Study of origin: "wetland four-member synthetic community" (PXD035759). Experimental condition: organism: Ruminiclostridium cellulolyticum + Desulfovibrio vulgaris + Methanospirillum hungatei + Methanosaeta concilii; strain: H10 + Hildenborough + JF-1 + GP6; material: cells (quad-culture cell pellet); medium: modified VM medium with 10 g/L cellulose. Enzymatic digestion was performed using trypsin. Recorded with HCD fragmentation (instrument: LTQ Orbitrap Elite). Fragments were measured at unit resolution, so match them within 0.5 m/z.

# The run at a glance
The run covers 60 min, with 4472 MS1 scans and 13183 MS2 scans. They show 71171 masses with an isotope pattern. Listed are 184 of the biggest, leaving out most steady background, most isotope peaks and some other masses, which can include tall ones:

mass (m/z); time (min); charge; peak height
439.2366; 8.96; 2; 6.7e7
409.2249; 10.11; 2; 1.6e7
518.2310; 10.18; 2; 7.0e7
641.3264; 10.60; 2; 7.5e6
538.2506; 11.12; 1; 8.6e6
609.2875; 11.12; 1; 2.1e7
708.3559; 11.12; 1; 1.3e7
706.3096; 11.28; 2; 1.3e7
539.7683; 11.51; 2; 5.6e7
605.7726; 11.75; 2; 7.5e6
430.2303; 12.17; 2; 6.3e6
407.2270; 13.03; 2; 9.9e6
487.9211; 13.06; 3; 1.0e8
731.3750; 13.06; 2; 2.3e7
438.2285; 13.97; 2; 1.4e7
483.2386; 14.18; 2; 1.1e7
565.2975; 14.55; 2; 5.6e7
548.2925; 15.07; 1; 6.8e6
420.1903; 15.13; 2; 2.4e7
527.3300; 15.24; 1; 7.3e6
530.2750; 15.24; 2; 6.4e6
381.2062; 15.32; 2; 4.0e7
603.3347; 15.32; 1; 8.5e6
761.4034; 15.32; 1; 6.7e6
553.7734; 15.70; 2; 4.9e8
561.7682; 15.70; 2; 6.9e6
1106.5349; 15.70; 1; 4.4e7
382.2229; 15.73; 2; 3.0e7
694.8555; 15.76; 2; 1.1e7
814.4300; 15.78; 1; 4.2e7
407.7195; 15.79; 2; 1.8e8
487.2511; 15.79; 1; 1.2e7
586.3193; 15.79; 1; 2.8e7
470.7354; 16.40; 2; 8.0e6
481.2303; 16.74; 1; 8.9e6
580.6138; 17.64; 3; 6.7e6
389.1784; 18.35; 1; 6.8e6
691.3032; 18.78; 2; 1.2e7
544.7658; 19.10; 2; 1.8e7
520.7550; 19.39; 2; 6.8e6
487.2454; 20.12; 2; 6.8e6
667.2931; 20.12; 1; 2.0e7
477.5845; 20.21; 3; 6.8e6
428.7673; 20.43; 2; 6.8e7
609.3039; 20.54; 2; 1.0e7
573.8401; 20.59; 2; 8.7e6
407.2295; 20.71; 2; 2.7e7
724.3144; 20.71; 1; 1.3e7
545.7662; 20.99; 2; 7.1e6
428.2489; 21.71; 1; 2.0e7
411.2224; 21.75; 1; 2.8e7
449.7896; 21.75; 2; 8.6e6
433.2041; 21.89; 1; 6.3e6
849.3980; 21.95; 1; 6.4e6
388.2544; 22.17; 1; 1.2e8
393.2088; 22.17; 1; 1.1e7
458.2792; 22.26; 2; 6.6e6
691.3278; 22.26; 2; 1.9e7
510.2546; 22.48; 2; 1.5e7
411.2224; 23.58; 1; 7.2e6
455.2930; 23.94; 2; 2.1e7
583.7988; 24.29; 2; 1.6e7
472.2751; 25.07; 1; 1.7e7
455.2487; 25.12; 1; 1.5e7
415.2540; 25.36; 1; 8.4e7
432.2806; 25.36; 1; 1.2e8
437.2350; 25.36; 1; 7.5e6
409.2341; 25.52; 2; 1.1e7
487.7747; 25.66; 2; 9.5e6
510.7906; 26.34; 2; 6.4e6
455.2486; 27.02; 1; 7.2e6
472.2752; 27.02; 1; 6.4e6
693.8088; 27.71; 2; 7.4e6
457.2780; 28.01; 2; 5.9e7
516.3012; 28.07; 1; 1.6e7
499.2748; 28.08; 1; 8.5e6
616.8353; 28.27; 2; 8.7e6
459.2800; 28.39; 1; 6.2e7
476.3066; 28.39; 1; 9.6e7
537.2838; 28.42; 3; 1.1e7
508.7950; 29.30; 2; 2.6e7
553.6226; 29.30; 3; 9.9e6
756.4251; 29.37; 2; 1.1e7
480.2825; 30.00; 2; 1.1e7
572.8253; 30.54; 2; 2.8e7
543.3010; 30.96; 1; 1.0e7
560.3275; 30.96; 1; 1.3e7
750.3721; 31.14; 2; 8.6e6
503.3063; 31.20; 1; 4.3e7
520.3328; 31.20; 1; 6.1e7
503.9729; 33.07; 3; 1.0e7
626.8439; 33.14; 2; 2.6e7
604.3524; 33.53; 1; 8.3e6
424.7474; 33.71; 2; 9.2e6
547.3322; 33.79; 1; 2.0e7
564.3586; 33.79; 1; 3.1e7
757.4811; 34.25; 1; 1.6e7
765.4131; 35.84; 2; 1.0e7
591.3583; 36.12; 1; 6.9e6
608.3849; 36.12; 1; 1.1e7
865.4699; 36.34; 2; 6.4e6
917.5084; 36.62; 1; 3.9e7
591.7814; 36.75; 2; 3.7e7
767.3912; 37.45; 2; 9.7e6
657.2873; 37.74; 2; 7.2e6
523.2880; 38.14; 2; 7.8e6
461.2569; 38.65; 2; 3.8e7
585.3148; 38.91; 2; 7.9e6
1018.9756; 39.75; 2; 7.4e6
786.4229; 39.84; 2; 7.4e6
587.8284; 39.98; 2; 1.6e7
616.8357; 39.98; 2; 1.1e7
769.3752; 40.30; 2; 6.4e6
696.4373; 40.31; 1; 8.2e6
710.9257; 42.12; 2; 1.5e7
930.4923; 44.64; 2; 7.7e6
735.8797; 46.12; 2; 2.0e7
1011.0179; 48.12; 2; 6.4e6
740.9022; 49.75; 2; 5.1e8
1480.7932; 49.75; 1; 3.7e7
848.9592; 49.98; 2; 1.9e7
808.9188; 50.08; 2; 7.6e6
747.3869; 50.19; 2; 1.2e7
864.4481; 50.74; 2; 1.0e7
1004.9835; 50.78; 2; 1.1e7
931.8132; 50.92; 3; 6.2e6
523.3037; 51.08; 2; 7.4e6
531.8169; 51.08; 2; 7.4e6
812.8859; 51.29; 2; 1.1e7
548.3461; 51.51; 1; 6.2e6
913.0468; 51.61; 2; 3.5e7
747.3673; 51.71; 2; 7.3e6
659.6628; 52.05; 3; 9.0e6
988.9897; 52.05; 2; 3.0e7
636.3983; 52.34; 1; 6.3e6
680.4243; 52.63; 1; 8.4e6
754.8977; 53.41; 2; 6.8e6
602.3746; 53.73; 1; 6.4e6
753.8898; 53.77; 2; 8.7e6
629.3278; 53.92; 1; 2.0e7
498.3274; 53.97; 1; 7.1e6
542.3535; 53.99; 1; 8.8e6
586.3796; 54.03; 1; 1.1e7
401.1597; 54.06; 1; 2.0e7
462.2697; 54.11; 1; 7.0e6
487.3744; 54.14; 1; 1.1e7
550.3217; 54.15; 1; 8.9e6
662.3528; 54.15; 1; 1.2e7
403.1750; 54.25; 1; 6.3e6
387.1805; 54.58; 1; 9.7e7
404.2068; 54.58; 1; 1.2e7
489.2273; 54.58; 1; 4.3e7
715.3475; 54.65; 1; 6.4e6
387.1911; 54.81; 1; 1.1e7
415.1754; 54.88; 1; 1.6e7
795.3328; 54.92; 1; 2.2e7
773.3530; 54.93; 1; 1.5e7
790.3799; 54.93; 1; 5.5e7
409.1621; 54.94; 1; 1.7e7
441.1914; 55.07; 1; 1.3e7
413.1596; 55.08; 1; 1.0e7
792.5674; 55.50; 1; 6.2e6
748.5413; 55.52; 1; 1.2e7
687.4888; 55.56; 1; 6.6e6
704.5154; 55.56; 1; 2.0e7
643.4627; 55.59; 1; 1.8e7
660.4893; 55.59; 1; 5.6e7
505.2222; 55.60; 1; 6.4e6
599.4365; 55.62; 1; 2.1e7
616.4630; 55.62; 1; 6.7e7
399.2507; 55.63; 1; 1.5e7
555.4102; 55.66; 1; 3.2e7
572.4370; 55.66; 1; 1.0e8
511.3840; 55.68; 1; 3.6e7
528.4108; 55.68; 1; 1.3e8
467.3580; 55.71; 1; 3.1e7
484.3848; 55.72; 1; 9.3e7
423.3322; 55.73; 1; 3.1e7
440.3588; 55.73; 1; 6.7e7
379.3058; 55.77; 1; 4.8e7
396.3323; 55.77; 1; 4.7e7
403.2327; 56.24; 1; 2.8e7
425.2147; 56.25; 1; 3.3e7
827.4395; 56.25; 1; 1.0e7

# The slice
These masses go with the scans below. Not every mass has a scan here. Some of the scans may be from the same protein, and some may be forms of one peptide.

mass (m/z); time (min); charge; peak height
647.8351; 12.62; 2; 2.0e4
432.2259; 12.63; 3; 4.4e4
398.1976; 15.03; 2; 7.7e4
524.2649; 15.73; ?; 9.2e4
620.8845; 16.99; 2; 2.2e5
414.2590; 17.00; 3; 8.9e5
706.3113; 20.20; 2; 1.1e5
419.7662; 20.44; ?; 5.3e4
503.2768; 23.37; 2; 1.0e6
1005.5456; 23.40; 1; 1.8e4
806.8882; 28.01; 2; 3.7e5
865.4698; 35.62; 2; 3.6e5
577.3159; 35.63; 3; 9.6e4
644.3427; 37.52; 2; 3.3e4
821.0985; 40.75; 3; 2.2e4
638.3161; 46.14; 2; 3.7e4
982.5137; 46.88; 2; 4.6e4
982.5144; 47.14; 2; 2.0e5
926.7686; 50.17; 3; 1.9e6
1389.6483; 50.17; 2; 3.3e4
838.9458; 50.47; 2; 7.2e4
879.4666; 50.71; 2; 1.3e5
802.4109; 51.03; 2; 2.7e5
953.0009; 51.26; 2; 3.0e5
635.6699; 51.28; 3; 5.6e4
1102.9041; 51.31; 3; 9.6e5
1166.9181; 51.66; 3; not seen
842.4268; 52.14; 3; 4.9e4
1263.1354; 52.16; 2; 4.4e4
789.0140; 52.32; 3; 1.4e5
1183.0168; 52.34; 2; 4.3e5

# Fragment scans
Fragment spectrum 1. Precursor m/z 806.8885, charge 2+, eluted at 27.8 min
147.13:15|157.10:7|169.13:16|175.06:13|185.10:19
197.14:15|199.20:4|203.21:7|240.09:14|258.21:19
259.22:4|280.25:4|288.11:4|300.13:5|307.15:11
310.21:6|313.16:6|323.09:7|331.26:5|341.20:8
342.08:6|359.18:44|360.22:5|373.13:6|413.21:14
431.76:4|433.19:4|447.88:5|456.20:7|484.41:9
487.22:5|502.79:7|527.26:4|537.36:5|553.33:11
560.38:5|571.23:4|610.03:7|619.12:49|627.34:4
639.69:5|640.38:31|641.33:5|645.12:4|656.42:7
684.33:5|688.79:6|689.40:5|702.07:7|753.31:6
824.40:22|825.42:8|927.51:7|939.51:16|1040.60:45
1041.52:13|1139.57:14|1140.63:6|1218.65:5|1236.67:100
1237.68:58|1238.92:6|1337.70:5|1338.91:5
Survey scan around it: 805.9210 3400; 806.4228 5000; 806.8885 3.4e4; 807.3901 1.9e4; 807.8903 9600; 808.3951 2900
Potential peptides:
1. SSTTPVTDAISGGEYK, probability 0.99
Annotated peaks: 147.13 = y1 or a2 | 157.10 = b2-H2O | 175.06 = b2 | 258.21 = b3-H2O | 310.21 = y2 | 359.18 = b4-H2O | 413.21 = y8^2 | 456.20 = b5-H2O | 553.33 = y5 | 619.12 = y12^2 | 640.38 = y6 | 641.33 = y6 M+1 | 656.42 = b7-H2O | 753.31 = y7 | 824.40 = y8 | 825.42 = y8 M+1 | 939.51 = y9 | 1040.60 = y10 | 1041.52 = y10 M+1 | 1139.57 = y11 | 1140.63 = y11 M+1 | 1218.65 = y12-H2O | 1236.67 = y12 | 1237.68 = y12 M+1 | 1337.70 = y13

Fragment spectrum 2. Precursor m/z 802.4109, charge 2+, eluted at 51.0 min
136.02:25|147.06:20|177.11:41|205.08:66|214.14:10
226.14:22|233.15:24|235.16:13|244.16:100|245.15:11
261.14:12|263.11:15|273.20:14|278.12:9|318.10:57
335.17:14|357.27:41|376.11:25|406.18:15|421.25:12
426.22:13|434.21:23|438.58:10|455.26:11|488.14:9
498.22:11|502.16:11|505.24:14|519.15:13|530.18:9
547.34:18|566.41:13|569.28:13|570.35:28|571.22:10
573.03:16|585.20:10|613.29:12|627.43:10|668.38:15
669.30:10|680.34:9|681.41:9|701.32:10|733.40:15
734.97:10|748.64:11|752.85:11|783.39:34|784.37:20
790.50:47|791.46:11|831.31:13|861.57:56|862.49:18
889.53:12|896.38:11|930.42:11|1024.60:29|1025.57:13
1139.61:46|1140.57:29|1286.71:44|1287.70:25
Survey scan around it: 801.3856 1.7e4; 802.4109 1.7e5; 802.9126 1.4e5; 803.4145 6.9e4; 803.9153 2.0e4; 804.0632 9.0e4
Potential peptides:
1. GFIFDYAGYNVLPK, probability 0.99
Annotated peaks: 136.02 = Y immonium | 147.06 = y1 | 177.11 = a2 | 205.08 = b2 | 226.14 = y2-H2O | 244.16 = y2 | 318.10 = b3 | 357.27 = y3 | 570.35 = y5 | 571.22 = y5 M+1 | 733.40 = y6 | 790.50 = y7 | 791.46 = y7 M+1 | 861.57 = y8 | 862.49 = y8 M+1 | 1024.60 = y9 | 1025.57 = y9 M+1 | 1139.61 = y10 | 1140.57 = y10 M+1 | 1286.71 = y11 | 1287.70 = y11 M+1

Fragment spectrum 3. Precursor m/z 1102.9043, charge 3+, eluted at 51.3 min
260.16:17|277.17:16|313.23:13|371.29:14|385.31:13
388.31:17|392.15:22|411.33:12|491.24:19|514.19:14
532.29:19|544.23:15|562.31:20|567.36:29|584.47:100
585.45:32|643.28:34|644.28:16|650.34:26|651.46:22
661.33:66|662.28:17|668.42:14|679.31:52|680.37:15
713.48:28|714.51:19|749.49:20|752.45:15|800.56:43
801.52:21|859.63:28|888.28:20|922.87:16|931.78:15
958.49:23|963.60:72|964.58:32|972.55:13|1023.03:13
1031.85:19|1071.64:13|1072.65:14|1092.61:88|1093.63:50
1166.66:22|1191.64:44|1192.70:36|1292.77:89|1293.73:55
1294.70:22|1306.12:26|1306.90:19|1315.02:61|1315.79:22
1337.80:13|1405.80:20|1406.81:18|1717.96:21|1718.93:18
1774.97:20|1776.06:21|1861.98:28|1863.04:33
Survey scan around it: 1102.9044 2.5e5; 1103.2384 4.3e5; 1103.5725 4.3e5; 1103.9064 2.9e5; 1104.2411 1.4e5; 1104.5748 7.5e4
Potential peptides:
1. FEDSTVPTVLGVTVSGPNTLTVEYSEPVQLK, probability 0.99
Annotated peaks: 260.16 = y2 | 277.17 = b2 | 371.29 = y3-NH3 | 388.31 = y3 | 392.15 = b3 | 562.31 = b5-H2O | 567.36 = y5-NH3 | 584.47 = y5 | 585.45 = y5 M+1 | 661.33 = b6-H2O | 662.28 = b6-H2O M+1 | 679.31 = b6 | 680.37 = b6 M+1 | 713.48 = y6 | 800.56 = y7 | 801.52 = y7 M+1 | 859.63 = y15^2 | 888.28 = y16^2 | 931.78 = y17^2 | 958.49 = b9-H2O | 963.60 = y8 | 964.58 = y8 M+1 | 1031.85 = y19^2 | 1071.64 = b10-H2O | 1092.61 = y9 | 1093.63 = y9 M+1 | 1191.64 = y10 | 1192.70 = y10 M+1 | 1292.77 = y11 | 1293.73 = y11 M+1 | 1315.02 = y25^2 | 1405.80 = y12 | 1406.81 = y12 M+1 | 1717.96 = y15 | 1718.93 = y15 M+1 | 1774.97 = y16 | 1776.06 = y16 M+1 | 1861.98 = y17 | 1863.04 = y17 M+1

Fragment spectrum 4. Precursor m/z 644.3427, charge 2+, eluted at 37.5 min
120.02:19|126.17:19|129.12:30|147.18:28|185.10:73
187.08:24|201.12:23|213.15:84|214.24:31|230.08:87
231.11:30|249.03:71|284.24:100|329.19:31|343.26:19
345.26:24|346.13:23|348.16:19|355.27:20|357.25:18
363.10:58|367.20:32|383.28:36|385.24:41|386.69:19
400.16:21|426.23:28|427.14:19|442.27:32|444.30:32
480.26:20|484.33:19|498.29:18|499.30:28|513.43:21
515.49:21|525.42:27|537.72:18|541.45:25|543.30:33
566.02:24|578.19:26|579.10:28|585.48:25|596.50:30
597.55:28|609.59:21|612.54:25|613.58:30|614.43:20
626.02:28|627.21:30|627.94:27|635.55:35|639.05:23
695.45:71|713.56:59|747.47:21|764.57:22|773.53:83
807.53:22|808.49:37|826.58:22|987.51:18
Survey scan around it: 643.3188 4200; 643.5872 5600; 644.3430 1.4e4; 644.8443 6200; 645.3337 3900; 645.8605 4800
Potential peptides:
1. VIAVTGATLVNDD, probability 0.99
Annotated peaks: 185.10 = a2 | 213.15 = b2 | 249.03 = y2 | 284.24 = b3 | 355.27 = a4 | 363.10 = y3 | 383.28 = b4 | 484.33 = b5 | 541.45 = b6 | 635.55 = precursor-H2O^2 | 695.45 = b8-H2O | 713.56 = b8 | 747.47 = y7 | 808.49 = b9-H2O | 826.58 = b9 | 987.51 = y10-NH3

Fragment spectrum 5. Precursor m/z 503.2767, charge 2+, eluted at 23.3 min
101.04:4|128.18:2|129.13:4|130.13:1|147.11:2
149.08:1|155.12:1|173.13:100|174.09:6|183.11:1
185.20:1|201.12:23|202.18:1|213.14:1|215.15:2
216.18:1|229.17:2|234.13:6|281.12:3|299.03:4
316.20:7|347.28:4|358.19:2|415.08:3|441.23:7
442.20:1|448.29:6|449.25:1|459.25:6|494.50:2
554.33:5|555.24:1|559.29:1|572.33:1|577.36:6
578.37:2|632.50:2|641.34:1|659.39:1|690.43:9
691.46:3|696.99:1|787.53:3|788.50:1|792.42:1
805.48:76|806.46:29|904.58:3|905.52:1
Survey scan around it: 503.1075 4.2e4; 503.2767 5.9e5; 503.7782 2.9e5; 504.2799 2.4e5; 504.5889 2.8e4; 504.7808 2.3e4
Potential peptides:
1. TVDLETISK, probability 0.99
Annotated peaks: 129.13 = y1-H2O | 173.13 = a2 | 201.12 = b2 | 234.13 = y2 | 316.20 = b3 | 347.28 = y3 | 448.29 = y4 | 449.25 = y4 M+1 | 577.36 = y5 | 578.37 = y5 M+1 | 659.39 = b6 | 690.43 = y6 | 691.46 = y6 M+1 | 787.53 = y7-H2O | 805.48 = y7 | 806.46 = y7 M+1 | 904.58 = y8 | 905.52 = y8 M+1

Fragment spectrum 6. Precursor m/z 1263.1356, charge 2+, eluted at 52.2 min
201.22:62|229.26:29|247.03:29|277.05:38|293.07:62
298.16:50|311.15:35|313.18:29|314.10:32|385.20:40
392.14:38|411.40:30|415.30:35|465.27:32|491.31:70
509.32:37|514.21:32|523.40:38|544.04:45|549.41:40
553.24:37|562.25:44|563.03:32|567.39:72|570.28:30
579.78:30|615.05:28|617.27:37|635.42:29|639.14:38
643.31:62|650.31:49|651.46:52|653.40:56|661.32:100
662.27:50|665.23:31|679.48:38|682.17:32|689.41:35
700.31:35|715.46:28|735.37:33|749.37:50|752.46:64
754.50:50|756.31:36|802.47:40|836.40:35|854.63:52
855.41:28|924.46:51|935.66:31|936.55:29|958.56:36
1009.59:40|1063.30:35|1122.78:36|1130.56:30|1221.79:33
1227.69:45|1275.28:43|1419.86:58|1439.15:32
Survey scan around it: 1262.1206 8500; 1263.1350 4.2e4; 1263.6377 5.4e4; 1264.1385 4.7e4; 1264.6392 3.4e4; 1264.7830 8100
Relative to scan 3, the neutral mass is about 781.43 Da lighter. Recurring here: that scan's b2, b3 and b6. Moved by the same mass: that scan's y9 to 311.15 (y2 here).
Potential peptides:
1. FEDSTVPTVLGVTVSGPNTLTVEY, probability 0.90
Annotated peaks: 277.05 = b2 | 311.15 = y2 | 392.14 = b3 | 562.25 = b5-H2O | 661.32 = b6-H2O | 662.27 = b6-H2O M+1 | 679.48 = b6

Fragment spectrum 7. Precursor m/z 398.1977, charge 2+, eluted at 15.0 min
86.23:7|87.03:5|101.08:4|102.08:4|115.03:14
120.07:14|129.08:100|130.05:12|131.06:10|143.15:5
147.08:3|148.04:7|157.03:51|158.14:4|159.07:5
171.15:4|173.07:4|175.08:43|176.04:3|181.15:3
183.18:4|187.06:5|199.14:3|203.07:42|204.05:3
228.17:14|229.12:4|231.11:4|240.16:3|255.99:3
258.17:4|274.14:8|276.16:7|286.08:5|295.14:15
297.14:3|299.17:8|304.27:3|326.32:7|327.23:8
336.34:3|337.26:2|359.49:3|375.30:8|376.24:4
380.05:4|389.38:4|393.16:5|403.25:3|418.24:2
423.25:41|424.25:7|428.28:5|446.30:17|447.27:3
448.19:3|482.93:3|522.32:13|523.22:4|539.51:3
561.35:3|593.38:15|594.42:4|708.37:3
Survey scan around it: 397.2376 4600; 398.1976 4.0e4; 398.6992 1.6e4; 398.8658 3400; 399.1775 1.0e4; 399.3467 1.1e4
Potential peptides:
1. SDAVKFE, probability 0.99
Annotated peaks: 120.07 = F immonium | 148.04 = y1 | 175.08 = a2 | 203.07 = b2 | 274.14 = b3 | 295.14 = y2 | 423.25 = y3 | 424.25 = y3 M+1 | 522.32 = y4 | 523.22 = y4 M+1 | 593.38 = y5 | 594.42 = y5 M+1 | 708.37 = y6

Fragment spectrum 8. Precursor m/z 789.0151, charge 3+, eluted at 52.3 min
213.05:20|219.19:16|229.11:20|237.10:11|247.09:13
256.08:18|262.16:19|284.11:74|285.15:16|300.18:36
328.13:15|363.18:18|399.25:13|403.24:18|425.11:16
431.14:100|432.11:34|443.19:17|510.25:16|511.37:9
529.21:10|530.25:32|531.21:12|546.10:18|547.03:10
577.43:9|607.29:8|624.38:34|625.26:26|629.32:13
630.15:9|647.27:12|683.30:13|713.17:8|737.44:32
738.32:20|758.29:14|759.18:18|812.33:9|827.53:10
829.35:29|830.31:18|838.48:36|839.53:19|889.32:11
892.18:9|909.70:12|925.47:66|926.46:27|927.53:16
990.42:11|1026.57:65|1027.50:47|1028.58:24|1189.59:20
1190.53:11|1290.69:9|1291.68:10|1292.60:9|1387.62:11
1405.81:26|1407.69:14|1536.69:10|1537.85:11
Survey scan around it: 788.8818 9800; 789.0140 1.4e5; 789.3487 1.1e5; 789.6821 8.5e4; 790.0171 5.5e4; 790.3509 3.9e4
Potential peptides:
1. D[-18.0106]DAFVNNAMDTYTSTLNFTDK, probability 0.45
2. DD[-18.0106]AFVNNAMDTYTSTLNFTDK, probability 0.45
Localization is not certain.
Annotated peaks, assuming the first: 213.05 = b2 | 256.08 = a3 | 262.16 = y2 | 284.11 = b3 | 363.18 = y3 | 431.14 = b4 | 432.11 = b4 M+1 | 510.25 = y4 | 529.21 = b10-H2O^2 | 530.25 = b5 | 531.21 = b5 M+1 | 607.29 = y5-NH3 | 624.38 = y5 | 737.44 = y6 | 738.32 = y6 M+1 | 758.29 = b7 | 812.33 = b8-NH3 | 829.35 = b8 | 830.31 = b8 M+1 | 838.48 = y7 | 839.53 = y7 M+1 | 925.47 = y8 | 926.46 = y8 M+1 | 1026.57 = y9 | 1027.50 = y9 M+1 | 1189.59 = y10 | 1190.53 = y10 M+1 | 1290.69 = y11 | 1387.62 = y12-H2O | 1405.81 = y12 | 1536.69 = y13 | 1537.85 = y13 M+1

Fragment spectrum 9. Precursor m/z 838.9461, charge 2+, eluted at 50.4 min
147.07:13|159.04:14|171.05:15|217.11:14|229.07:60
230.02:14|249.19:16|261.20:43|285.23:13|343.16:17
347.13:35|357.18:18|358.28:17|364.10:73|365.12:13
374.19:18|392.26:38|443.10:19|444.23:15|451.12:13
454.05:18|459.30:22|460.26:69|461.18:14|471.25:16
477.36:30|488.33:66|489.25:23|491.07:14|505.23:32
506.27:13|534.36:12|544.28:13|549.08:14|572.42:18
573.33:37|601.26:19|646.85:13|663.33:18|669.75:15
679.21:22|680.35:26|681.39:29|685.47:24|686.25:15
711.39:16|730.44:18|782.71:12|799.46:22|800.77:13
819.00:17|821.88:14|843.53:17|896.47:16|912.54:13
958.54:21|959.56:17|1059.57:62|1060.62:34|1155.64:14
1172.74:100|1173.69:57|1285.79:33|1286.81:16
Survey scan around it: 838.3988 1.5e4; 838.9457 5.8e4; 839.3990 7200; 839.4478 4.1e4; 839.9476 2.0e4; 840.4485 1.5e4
Potential peptides:
1. GGNYILTDIEININK, probability 0.99
Annotated peaks: 147.07 = y1 | 229.07 = b3 | 261.20 = y2 | 374.19 = b4-H2O or y3 | 392.26 = b4 | 471.25 = y4-NH3 | 477.36 = a5 | 488.33 = y4 | 489.25 = y4 M+1 | 505.23 = b5 | 506.27 = b5 M+1 | 601.26 = b6-NH3 or y5 | 730.44 = y6 | 843.53 = y7 | 958.54 = y8 | 1059.57 = y9 | 1060.62 = y9 M+1 | 1155.64 = y10-NH3 | 1172.74 = y10 | 1173.69 = y10 M+1 | 1285.79 = y11 | 1286.81 = y11 M+1

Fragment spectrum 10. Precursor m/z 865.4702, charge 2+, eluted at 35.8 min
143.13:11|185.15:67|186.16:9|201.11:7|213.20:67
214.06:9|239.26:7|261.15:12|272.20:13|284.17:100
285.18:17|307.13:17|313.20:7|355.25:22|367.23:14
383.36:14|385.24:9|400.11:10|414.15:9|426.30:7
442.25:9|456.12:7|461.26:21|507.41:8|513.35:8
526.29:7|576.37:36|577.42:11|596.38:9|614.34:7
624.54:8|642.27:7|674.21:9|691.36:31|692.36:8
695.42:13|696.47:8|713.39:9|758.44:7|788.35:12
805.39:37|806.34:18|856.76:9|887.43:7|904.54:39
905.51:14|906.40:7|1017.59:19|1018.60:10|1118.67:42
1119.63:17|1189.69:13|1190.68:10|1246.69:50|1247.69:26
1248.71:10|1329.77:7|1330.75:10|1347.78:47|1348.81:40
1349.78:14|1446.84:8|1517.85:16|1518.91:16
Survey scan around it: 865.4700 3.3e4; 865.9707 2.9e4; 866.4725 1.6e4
Compared with scan 4, this peptide measures about 442.25 Da heavier. The peaks in common include scan 4's b2, b3, b4 and b8. Shifted by that mass: scan 4's y2 to 691.36 (y6 here), y3 to 805.39 (y7 here), y7 to 1189.69 (y11 here).
Potential peptides:
1. VIAVTGATLVNDDSLNK, probability 0.99
Annotated peaks: 185.15 = a2 | 213.20 = b2 | 261.15 = y2 | 284.17 = b3 | 355.25 = a4 | 383.36 = b4 | 461.26 = y4 | 513.35 = a6 | 576.37 = y5 | 577.42 = y5 M+1 | 691.36 = y6 | 692.36 = y6 M+1 | 695.42 = b8-H2O | 713.39 = b8 | 788.35 = y7-NH3 | 805.39 = y7 | 806.34 = y7 M+1 | 856.76 = precursor-H2O^2 | 887.43 = y8-NH3 | 904.54 = y8 | 905.51 = y8 M+1 | 1017.59 = y9 | 1018.60 = y9 M+1 | 1118.67 = y10 | 1119.63 = y10 M+1 | 1189.69 = y11 | 1190.68 = y11 M+1 | 1246.69 = y12 | 1247.69 = y12 M+1 | 1329.77 = y13-H2O | 1330.75 = y13-NH3 | 1347.78 = y13 | 1348.81 = y13 M+1 | 1446.84 = y14 | 1517.85 = y15 | 1518.91 = y15 M+1

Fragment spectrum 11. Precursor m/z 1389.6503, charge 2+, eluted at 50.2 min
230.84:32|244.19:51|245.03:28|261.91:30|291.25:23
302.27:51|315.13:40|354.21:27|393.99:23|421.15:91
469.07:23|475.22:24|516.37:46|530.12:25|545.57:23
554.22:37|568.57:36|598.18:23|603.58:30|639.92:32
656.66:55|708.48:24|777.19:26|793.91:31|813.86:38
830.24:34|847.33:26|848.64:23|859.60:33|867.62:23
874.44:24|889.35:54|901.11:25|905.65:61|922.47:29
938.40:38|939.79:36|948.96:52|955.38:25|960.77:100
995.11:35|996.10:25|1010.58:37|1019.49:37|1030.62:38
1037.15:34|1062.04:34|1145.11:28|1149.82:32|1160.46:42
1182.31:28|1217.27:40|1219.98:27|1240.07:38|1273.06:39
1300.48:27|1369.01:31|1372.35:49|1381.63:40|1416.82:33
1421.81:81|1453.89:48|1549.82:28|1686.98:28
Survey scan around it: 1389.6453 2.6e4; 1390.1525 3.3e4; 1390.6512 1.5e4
Potential peptides:
1. DDAFVNNAMDTYTSTLNFTDKVAPK, probability 0.90
Annotated peaks: 244.19 = y2 | 302.27 = b3 | 315.13 = y3 | 530.12 = b5-H2O | 847.33 = b8 | 901.11 = y16^2 | 905.65 = y8 | 1019.49 = y9 | 1421.81 = y13

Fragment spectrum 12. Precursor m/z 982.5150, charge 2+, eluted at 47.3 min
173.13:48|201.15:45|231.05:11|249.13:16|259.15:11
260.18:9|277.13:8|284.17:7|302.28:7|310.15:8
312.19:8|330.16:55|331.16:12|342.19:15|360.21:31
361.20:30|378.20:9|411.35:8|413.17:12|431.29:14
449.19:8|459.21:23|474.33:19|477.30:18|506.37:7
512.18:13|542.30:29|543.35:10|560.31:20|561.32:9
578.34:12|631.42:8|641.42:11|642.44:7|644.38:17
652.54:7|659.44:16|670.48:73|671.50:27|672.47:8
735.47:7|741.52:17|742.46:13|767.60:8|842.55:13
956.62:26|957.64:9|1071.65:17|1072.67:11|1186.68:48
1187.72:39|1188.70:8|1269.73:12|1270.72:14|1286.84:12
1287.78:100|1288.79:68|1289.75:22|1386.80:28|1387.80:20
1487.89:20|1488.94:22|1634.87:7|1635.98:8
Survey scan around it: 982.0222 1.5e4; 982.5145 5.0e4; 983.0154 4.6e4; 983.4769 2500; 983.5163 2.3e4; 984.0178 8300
Potential peptides:
1. TVEFTVTN[+0.9840]DNTAPVLTLK, probability 0.70
2. TVEFTVTNDN[+0.9840]TAPVLTLK, probability 0.30
Localization is not certain.
Annotated peaks, assuming the first: 173.13 = a2 | 201.15 = b2 | 302.28 = a3 | 312.19 = b3-H2O | 330.16 = b3 | 449.19 = a4 | 459.21 = b4-H2O | 474.33 = y4 | 477.30 = b4 | 560.31 = b5-H2O | 561.32 = b5-H2O M+1 | 578.34 = b5 | 644.38 = y12^2 | 652.54 = y6-H2O | 659.44 = b6-H2O | 670.48 = y6 | 671.50 = y6 M+1 | 735.47 = y14-H2O^2 | 741.52 = y7 | 842.55 = y8 | 956.62 = y9 | 957.64 = y9 M+1 | 1071.65 = y10 | 1072.67 = y10 M+1 | 1186.68 = y11 | 1187.72 = y11 M+1 | 1269.73 = y12-H2O | 1270.72 = y12-NH3 | 1287.78 = y12 | 1288.79 = y12 M+1 | 1386.80 = y13 | 1387.80 = y13 M+1 | 1487.89 = y14 | 1488.94 = y14 M+1 | 1634.87 = y15 | 1635.98 = y15 M+1

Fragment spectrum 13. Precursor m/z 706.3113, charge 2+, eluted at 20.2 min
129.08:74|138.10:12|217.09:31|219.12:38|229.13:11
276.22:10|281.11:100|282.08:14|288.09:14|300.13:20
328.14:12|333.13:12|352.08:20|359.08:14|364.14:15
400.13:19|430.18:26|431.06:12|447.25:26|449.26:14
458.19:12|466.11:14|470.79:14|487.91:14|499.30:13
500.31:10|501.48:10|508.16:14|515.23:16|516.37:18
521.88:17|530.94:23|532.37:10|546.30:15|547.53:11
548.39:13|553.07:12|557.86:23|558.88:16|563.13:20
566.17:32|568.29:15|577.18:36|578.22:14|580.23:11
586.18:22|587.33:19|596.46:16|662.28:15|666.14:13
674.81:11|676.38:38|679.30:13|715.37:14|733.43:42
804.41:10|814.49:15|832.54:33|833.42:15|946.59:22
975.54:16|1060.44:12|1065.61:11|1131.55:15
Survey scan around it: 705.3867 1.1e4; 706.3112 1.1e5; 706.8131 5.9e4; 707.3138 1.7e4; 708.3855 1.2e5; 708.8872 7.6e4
Potential peptides:
1. GVKDDAFVNNAM[+15.9949]D, probability 0.99
Annotated peaks: 129.08 = a2 | 281.11 = y2 | 352.08 = y3 | 400.13 = b4 | 466.11 = y4 | 515.23 = b5 | 563.13 = y5-NH3 | 566.17 = b11^2 | 568.29 = b6-H2O | 580.23 = y5 | 586.18 = b6 | 662.28 = y6-NH3 | 679.30 = y6 | 715.37 = b7-H2O | 733.43 = b7 | 814.49 = b8-H2O | 832.54 = b8 | 833.42 = b8 M+1 | 946.59 = b9 | 1060.44 = b10 | 1131.55 = b11

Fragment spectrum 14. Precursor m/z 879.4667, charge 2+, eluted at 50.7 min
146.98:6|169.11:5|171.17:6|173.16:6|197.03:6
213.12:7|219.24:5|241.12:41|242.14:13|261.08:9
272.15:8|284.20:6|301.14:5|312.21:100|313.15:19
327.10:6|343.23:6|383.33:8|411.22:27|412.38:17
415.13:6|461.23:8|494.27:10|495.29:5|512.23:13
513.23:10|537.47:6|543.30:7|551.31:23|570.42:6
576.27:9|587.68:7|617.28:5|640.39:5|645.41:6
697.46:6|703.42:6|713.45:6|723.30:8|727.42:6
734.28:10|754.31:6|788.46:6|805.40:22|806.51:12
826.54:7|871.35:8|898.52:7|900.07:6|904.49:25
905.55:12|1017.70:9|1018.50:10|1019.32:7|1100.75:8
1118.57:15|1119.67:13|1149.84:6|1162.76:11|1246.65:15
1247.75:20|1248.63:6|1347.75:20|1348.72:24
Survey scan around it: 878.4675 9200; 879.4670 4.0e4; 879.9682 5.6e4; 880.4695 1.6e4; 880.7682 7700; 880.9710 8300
Against scan 10, this peptide measures about 27.99 Da heavier. The peaks in common include that scan's y4, y5, y7, y8, y9, y10, y12 and y13. Shifted by that mass: that scan's b2 to 241.12, b3 to 312.21, b4 to 411.22.
Potential peptides:
1. [+27.9949]-VIAVTGATLVNDDSLNK, probability 0.85
2. other, probability 0.15
Annotated peaks: 146.98 = y1 | 213.12 = a2 | 241.12 = b2 | 261.08 = y2 | 284.20 = a3 | 312.21 = b3 | 383.33 = a4 | 411.22 = b4 | 461.23 = y4 | 494.27 = b5-H2O | 512.23 = b5 | 551.31 = b6-H2O | 576.27 = y5 | 640.39 = b7 | 713.45 = a8 | 805.40 = y7 | 806.51 = y7 M+1 | 826.54 = a9 | 904.49 = y8 | 905.55 = y8 M+1 | 1017.70 = y9 | 1118.57 = y10 | 1119.67 = y10 M+1 | 1246.65 = y12 | 1347.75 = y13

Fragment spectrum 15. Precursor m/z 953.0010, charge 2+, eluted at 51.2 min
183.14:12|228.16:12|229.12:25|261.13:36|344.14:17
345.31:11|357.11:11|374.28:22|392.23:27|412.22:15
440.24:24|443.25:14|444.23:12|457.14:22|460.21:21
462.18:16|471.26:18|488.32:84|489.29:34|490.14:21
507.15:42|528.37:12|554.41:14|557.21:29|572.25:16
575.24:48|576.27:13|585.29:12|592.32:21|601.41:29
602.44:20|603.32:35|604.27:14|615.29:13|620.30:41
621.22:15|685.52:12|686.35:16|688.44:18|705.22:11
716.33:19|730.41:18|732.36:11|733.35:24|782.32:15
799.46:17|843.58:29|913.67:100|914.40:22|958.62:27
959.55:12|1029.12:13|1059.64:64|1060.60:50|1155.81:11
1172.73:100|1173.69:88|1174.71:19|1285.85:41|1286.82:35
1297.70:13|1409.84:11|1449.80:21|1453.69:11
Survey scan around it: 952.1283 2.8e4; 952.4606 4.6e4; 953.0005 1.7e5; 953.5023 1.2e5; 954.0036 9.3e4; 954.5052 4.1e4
Compared with scan 9, the neutral mass is about 228.11 Da heavier. Shared peaks include scan 9's y2, y4, y6, y7, y8, y9, y10 and y11. Shifted by that mass: scan 9's b3 to 457.14 (b5 here), b4 to 620.30 (b6 here), b5 to 733.35 (b7 here).
Potential peptides:
1. IDGGNYILTDIEININK, probability 0.99
Annotated peaks: 229.12 = b2 | 261.13 = y2 | 374.28 = y3 | 440.24 = b5-NH3 | 457.14 = b5 | 471.26 = y4-NH3 | 488.32 = y4 | 489.29 = y4 M+1 | 592.32 = a6 | 601.41 = y5 | 603.32 = b6-NH3 | 604.27 = b6-NH3 M+1 | 620.30 = b6 | 621.22 = b6 M+1 | 716.33 = b7-NH3 | 730.41 = y6 | 733.35 = b7 | 843.58 = y7 | 958.62 = y8 | 959.55 = y8 M+1 | 1059.64 = y9 | 1060.60 = y9 M+1 | 1172.73 = y10 | 1173.69 = y10 M+1 | 1285.85 = y11 | 1286.82 = y11 M+1

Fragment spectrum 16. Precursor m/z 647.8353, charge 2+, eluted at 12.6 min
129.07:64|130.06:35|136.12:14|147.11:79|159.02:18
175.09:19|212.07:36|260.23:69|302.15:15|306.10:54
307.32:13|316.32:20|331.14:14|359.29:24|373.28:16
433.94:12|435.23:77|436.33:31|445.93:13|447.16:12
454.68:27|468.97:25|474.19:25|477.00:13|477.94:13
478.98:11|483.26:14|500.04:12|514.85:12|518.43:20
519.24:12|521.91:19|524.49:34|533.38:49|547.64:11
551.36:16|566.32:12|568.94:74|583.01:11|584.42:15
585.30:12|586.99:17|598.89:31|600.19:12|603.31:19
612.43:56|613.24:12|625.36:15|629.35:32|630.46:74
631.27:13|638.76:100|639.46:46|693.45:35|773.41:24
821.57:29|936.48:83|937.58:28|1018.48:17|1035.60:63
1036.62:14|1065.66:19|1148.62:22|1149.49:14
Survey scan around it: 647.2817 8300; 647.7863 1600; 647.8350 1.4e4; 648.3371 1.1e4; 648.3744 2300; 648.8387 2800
Potential peptides:
1. ASAEDKGNYVIK, probability 0.99
Annotated peaks: 129.07 = y1-H2O | 136.12 = Y immonium | 147.11 = y1 | 159.02 = b2 | 212.07 = b3-H2O | 260.23 = y2 | 331.14 = a4 | 359.29 = y3 or b4 | 468.97 = y8^2 or b9^2 | 474.19 = b5 | 518.43 = b10^2 | 533.38 = y9^2 | 568.94 = y10^2 | 612.43 = y11^2 | 638.76 = precursor-H2O^2 | 693.45 = y6 | 773.41 = b8 | 821.57 = y7 | 936.48 = y8 or b9 | 1018.48 = b10-NH3 | 1035.60 = b10 | 1036.62 = b10 M+1 | 1065.66 = y9 | 1148.62 = b11 | 1149.49 = b11 M+1

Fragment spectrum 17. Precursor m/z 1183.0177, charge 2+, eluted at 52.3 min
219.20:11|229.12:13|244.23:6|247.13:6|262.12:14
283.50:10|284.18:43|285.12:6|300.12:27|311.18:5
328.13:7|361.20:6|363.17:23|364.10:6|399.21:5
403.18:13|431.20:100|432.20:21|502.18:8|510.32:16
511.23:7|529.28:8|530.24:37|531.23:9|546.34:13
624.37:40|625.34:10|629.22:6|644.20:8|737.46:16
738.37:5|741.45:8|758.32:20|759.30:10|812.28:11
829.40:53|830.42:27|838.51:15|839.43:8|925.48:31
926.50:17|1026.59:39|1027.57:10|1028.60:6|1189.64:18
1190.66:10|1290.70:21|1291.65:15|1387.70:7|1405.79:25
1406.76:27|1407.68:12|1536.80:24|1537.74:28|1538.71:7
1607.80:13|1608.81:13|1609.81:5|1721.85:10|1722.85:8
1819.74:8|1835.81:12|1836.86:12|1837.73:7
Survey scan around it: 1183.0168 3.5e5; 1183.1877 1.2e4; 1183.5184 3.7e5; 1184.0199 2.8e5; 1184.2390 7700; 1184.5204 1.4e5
Potential peptides:
1. D[-18.0106]DAFVNNAMDTYTSTLNFTDK, probability 0.45
2. DD[-18.0106]AFVNNAMDTYTSTLNFTDK, probability 0.45
Localization is not certain.
Annotated peaks, assuming the first: 244.23 = y2-H2O | 262.12 = y2 | 284.18 = b3 | 363.17 = y3 | 364.10 = y3 M+1 | 403.18 = a4 | 431.20 = b4 | 432.20 = b4 M+1 | 502.18 = a5 | 510.32 = y4 | 511.23 = y4 M+1 | 530.24 = b5 | 531.23 = b5 M+1 | 624.37 = y5 | 625.34 = y5 M+1 | 644.20 = b6 | 737.46 = y6 | 738.37 = y6 M+1 | 741.45 = b7-NH3 | 758.32 = b7 | 759.30 = b7 M+1 | 812.28 = b8-NH3 | 829.40 = b8 | 830.42 = b8 M+1 | 838.51 = y7 | 839.43 = y7 M+1 | 925.48 = y8 | 926.50 = y8 M+1 | 1026.59 = y9 | 1027.57 = y9 M+1 | 1189.64 = y10 | 1190.66 = y10 M+1 | 1290.70 = y11 | 1291.65 = y11 M+1 | 1387.70 = y12-H2O | 1405.79 = y12 | 1406.76 = y12 M+1 | 1536.80 = y13 | 1537.74 = y13 M+1 | 1607.80 = y14 | 1608.81 = y14 M+1 | 1721.85 = y15 | 1722.85 = y15 M+1 | 1835.81 = y16 | 1836.86 = y16 M+1

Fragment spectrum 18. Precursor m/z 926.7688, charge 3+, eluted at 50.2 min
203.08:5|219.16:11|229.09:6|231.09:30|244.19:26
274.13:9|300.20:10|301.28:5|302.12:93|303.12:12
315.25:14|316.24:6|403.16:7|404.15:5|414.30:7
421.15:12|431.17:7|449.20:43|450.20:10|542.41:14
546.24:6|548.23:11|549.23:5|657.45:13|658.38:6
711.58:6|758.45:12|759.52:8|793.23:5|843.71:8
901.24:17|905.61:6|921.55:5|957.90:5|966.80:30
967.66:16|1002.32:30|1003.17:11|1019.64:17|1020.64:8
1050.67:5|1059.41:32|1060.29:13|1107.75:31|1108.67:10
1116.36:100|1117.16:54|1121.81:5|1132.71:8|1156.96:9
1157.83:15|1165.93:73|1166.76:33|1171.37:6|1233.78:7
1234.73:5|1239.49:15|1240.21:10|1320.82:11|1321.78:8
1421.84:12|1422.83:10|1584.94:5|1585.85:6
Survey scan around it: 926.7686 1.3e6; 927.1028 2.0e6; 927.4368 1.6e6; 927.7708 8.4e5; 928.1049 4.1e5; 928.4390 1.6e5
The same neutral mass as scan 11, in a different charge state and at about the same time. The peaks in common include that scan's b3, y2, y3, y8, y9, y13 and y16^2.
Potential peptides:
1. DDAFVNNAMDTYTSTLNFTDKVAPK, probability 0.99
Annotated peaks: 203.08 = a2 | 231.09 = b2 | 244.19 = y2 | 274.13 = a3 | 302.12 = b3 | 315.25 = y3 | 414.30 = y4 | 421.15 = a4 | 431.17 = b4-H2O | 449.20 = b4 | 450.20 = b4 M+1 | 542.41 = y5 | 548.23 = b5 | 549.23 = b5 M+1 | 657.45 = y6 | 658.38 = y6 M+1 | 711.58 = y13^2 | 758.45 = y7 | 793.23 = y14^2 | 843.71 = y15^2 | 901.24 = y16^2 | 905.61 = y8 | 966.80 = y17^2 | 1002.32 = y18^2 | 1019.64 = y9 | 1020.64 = y9 M+1 | 1059.41 = y19^2 | 1116.36 = y20^2 | 1132.71 = y10 | 1165.93 = y21^2 | 1233.78 = y11 | 1234.73 = y11 M+1 | 1239.49 = y22^2 | 1320.82 = y12 | 1321.78 = y12 M+1 | 1421.84 = y13 | 1422.83 = y13 M+1 | 1584.94 = y14 | 1585.85 = y14 M+1

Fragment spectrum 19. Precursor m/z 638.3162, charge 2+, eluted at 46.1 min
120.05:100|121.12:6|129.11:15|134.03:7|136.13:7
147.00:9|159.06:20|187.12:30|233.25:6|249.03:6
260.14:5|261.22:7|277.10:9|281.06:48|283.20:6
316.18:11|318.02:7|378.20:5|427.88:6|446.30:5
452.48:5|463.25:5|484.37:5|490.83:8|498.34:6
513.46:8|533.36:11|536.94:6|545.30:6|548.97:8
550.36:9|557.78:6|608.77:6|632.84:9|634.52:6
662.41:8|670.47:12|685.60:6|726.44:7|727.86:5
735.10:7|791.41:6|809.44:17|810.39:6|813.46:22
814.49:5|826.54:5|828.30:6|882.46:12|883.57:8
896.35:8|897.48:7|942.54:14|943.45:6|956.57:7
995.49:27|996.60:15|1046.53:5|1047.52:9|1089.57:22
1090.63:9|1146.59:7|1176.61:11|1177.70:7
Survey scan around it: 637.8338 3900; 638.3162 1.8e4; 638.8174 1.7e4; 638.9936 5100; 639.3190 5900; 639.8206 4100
Potential peptides:
1. VSFESKGFIFD, probability 0.99
Annotated peaks: 120.05 = F immonium | 134.03 = y1 | 159.06 = a2 | 187.12 = b2 | 281.06 = y2 | 316.18 = b3-H2O | 463.25 = b4 | 545.30 = y9^2 | 550.36 = b5 | 726.44 = y6 | 813.46 = y7 | 814.49 = y7 M+1 | 882.46 = b8 | 883.57 = b8 M+1 | 942.54 = y8 | 943.45 = y8 M+1 | 995.49 = b9 | 996.60 = b9 M+1 | 1089.57 = y9 | 1090.63 = y9 M+1 | 1176.61 = y10 | 1177.70 = y10 M+1

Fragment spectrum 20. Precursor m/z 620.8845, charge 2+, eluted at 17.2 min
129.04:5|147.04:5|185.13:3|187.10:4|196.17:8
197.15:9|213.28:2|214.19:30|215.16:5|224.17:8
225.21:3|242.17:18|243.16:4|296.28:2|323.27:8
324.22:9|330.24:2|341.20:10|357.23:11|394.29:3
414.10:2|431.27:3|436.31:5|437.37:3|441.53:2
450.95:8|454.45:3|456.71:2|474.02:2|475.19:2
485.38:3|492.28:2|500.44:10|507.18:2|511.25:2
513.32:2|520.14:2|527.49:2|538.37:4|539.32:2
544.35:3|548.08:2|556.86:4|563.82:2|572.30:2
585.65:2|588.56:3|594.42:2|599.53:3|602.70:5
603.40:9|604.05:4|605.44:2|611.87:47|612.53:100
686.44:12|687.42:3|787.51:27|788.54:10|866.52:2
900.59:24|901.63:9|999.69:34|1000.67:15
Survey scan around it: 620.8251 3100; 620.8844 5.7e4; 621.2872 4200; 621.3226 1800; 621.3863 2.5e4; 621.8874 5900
Potential peptides:
1. QIVLTSNKPLK, probability 0.99
Annotated peaks: 129.04 = y1-H2O | 147.04 = y1 | 214.19 = a2 | 224.17 = b2-H2O | 242.17 = b2 | 323.27 = b3-H2O | 324.22 = b3-NH3 | 341.20 = b3 | 357.23 = y3 | 394.29 = y7^2 | 436.31 = b4-H2O | 450.95 = y8^2 | 454.45 = b4 | 485.38 = y4 | 500.44 = y9^2 | 538.37 = b5-NH3 | 556.86 = y10^2 | 599.53 = y5 | 611.87 = precursor-H2O^2 | 686.44 = y6 | 687.42 = y6 M+1 | 787.51 = y7 | 788.54 = y7 M+1 | 866.52 = b8-H2O | 900.59 = y8 | 901.63 = y8 M+1 | 999.69 = y9 | 1000.67 = y9 M+1

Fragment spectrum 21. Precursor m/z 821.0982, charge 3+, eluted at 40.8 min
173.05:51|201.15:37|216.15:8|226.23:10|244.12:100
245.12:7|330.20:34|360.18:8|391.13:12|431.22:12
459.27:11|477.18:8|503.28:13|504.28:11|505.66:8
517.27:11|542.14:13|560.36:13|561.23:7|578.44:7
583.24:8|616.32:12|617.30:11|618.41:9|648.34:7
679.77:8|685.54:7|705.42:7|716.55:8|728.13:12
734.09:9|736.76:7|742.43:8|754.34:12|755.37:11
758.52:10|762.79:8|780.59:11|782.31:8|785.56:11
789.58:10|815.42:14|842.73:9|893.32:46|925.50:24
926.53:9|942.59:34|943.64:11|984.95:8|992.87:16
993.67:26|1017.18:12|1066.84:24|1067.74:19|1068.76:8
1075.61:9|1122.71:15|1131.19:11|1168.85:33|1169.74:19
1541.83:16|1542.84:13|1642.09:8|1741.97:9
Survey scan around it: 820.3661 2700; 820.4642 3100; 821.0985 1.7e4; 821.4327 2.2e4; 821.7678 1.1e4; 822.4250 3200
Potential peptides:
1. TVEFTVTNDNTAPVLTLKSADPK, probability 0.99
Annotated peaks: 173.05 = a2 | 201.15 = b2 | 226.23 = y2-H2O | 244.12 = y2 | 330.20 = b3 | 459.27 = b4-H2O | 477.18 = b4 | 517.27 = y5 | 560.36 = b5-H2O | 578.44 = b5 | 728.13 = y14^2 | 758.52 = y7 | 785.56 = y15^2 | 815.42 = precursor-H2O^3 | 842.73 = y16^2 | 893.32 = y17^2 | 942.59 = y18^2 | 992.87 = y19^2 | 1066.84 = y20^2 | 1131.19 = y21^2 | 1168.85 = y11 | 1169.74 = y11 M+1

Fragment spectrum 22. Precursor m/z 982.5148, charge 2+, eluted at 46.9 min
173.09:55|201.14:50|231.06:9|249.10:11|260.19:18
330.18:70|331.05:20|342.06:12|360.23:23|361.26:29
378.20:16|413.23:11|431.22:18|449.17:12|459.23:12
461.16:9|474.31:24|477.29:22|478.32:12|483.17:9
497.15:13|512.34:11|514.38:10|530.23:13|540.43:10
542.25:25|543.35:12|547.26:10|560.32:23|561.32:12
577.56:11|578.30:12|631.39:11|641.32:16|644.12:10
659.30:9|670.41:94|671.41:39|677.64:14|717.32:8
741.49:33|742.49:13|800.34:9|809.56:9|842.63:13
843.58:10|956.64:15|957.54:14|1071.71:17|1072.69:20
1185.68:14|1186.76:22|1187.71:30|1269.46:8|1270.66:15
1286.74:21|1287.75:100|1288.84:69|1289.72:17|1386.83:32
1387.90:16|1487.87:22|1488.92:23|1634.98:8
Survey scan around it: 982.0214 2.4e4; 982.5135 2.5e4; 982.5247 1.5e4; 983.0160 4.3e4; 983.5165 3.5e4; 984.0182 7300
Compared with scan 21, this peptide measures about 497.26 Da lighter. The peaks in common include scan 21's b2, b3, b4 and b5.
Potential peptides:
1. TVEFTVTNDN[+0.9840]TAPVLTLK, probability 0.60
2. TVEFTVTN[+0.9840]DNTAPVLTLK, probability 0.25
Localization is not certain.
Annotated peaks, assuming the first: 173.09 = a2 | 201.14 = b2 | 260.19 = y2 | 330.18 = b3 | 361.26 = y3 | 449.17 = a4 | 459.23 = b4-H2O | 474.31 = y4 | 477.29 = b4 | 560.32 = b5-H2O | 561.32 = b5-H2O M+1 | 578.30 = b5 | 659.30 = b6-H2O | 670.41 = y6 | 671.41 = y6 M+1 | 741.49 = y7 | 742.49 = y7 M+1 | 842.63 = y8 | 957.54 = y9 | 1072.69 = y10 | 1186.76 = y11 | 1270.66 = y12-NH3 | 1287.75 = y12 | 1288.84 = y12 M+1 | 1386.83 = y13 | 1387.90 = y13 M+1 | 1487.87 = y14 | 1488.92 = y14 M+1 | 1634.98 = y15

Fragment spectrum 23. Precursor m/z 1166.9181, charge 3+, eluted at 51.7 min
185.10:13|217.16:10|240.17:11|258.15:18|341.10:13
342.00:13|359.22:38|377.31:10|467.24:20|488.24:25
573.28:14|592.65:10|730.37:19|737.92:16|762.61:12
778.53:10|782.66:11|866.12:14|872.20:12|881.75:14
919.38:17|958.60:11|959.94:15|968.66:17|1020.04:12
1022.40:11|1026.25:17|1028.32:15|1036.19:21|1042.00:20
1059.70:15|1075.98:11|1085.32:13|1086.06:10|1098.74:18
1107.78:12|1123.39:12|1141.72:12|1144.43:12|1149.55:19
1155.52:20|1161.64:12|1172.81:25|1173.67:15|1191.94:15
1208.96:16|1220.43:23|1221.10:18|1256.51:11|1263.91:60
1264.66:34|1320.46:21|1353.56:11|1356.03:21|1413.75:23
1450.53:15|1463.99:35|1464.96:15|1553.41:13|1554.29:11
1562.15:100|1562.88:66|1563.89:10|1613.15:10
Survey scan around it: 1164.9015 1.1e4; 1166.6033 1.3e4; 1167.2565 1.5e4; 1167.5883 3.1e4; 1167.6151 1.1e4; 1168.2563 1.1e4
Against scan 15, this peptide measures about 1593.75 Da heavier. The peaks in common include that scan's y4, y6, y8, y9 and y10.
Potential peptides:
1. SSTTPVTDAISGGEYKIDGGNYILTDIEININK, probability 0.90
Annotated peaks: 258.15 = b3-H2O | 359.22 = b4-H2O | 377.31 = b4 | 488.24 = y4 | 573.28 = b6 | 730.37 = y6 | 958.60 = y8 | 959.94 = b20-H2O^2 | 1026.25 = b21^2 | 1059.70 = y9 | 1098.74 = y19^2 or b22-H2O^2 | 1107.78 = b22^2 | 1172.81 = y10 | 1173.67 = y10 M+1 | 1191.94 = y21^2 | 1220.43 = y22^2 or b24^2 | 1263.91 = y23^2 | 1320.46 = y24^2 | 1356.03 = y25^2 | 1463.99 = y27^2 | 1562.15 = y29^2 | 1562.88 = y13 | 1563.89 = y13 M+1

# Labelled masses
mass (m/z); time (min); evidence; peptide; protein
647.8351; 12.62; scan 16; ASAEDKGNYVIK; SLH domain-containing protein (B8I1Q1)
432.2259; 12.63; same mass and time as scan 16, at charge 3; ASAEDKGNYVIK; SLH domain-containing protein (B8I1Q1)
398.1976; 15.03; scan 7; SDAVKFE; SLH domain-containing protein (B8I1Q1)
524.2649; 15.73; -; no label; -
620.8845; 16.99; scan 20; QIVLTSNKPLK; SLH domain-containing protein (B8I1Q1)
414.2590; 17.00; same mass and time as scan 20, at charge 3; QIVLTSNKPLK; SLH domain-containing protein (B8I1Q1)
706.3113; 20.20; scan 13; GVKDDAFVNNAM[+15.9949]D; SLH domain-containing protein (B8I1Q1)
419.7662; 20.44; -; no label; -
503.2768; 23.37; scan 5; TVDLETISK; SLH domain-containing protein (B8I1Q1)
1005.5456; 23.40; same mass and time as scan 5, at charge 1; TVDLETISK; SLH domain-containing protein (B8I1Q1)
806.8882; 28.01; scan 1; SSTTPVTDAISGGEYK; SLH domain-containing protein (B8I1Q1)
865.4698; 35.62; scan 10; VIAVTGATLVNDDSLNK; SLH domain-containing protein (B8I1Q1)
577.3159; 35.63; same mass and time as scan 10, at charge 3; VIAVTGATLVNDDSLNK; SLH domain-containing protein (B8I1Q1)
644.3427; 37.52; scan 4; VIAVTGATLVNDD; SLH domain-containing protein (B8I1Q1)
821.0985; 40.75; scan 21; TVEFTVTNDNTAPVLTLKSADPK; SLH domain-containing protein (B8I1Q1)
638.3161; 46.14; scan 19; VSFESKGFIFD; SLH domain-containing protein (B8I1Q1)
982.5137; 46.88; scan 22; TVEFTVTNDN[+0.9840]TAPVLTLK (site uncertain); SLH domain-containing protein (B8I1Q1)
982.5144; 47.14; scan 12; TVEFTVTN[+0.9840]DNTAPVLTLK (site uncertain); SLH domain-containing protein (B8I1Q1)
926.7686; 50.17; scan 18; DDAFVNNAMDTYTSTLNFTDKVAPK; SLH domain-containing protein (B8I1Q1)
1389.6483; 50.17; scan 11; DDAFVNNAMDTYTSTLNFTDKVAPK; SLH domain-containing protein (B8I1Q1)
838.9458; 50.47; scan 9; GGNYILTDIEININK; SLH domain-containing protein (B8I1Q1)
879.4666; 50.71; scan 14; [+27.9949]-VIAVTGATLVNDDSLNK; SLH domain-containing protein (B8I1Q1)
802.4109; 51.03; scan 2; GFIFDYAGYNVLPK; SLH domain-containing protein (B8I1Q1)
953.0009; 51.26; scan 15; IDGGNYILTDIEININK; SLH domain-containing protein (B8I1Q1)
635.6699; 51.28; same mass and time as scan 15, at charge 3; IDGGNYILTDIEININK; SLH domain-containing protein (B8I1Q1)
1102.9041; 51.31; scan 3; FEDSTVPTVLGVTVSGPNTLTVEYSEPVQLK; SLH domain-containing protein (B8I1Q1)
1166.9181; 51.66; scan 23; SSTTPVTDAISGGEYKIDGGNYILTDIEININK; SLH domain-containing protein (B8I1Q1)
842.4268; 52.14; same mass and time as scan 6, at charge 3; FEDSTVPTVLGVTVSGPNTLTVEY; SLH domain-containing protein (B8I1Q1)
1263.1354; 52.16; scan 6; FEDSTVPTVLGVTVSGPNTLTVEY; SLH domain-containing protein (B8I1Q1)
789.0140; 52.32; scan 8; D[-18.0106]DAFVNNAMDTYTSTLNFTDK (site uncertain); SLH domain-containing protein (B8I1Q1)
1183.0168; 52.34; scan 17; D[-18.0106]DAFVNNAMDTYTSTLNFTDK (site uncertain); SLH domain-containing protein (B8I1Q1)

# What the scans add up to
- Scans 1, 2, 3, 4, 5, 6, 7, 8, 9, 10, 11, 12, 13, 14, 15, 16, 17, 18, 19, 20, 21, 22 and 23: 19 peptides of SLH domain-containing protein (Ccel_3398, B8I1Q1). These scans cover residues 310-378, 394-447, 476-484, 570-581, 587-603 and 623-650 of its 974 residues.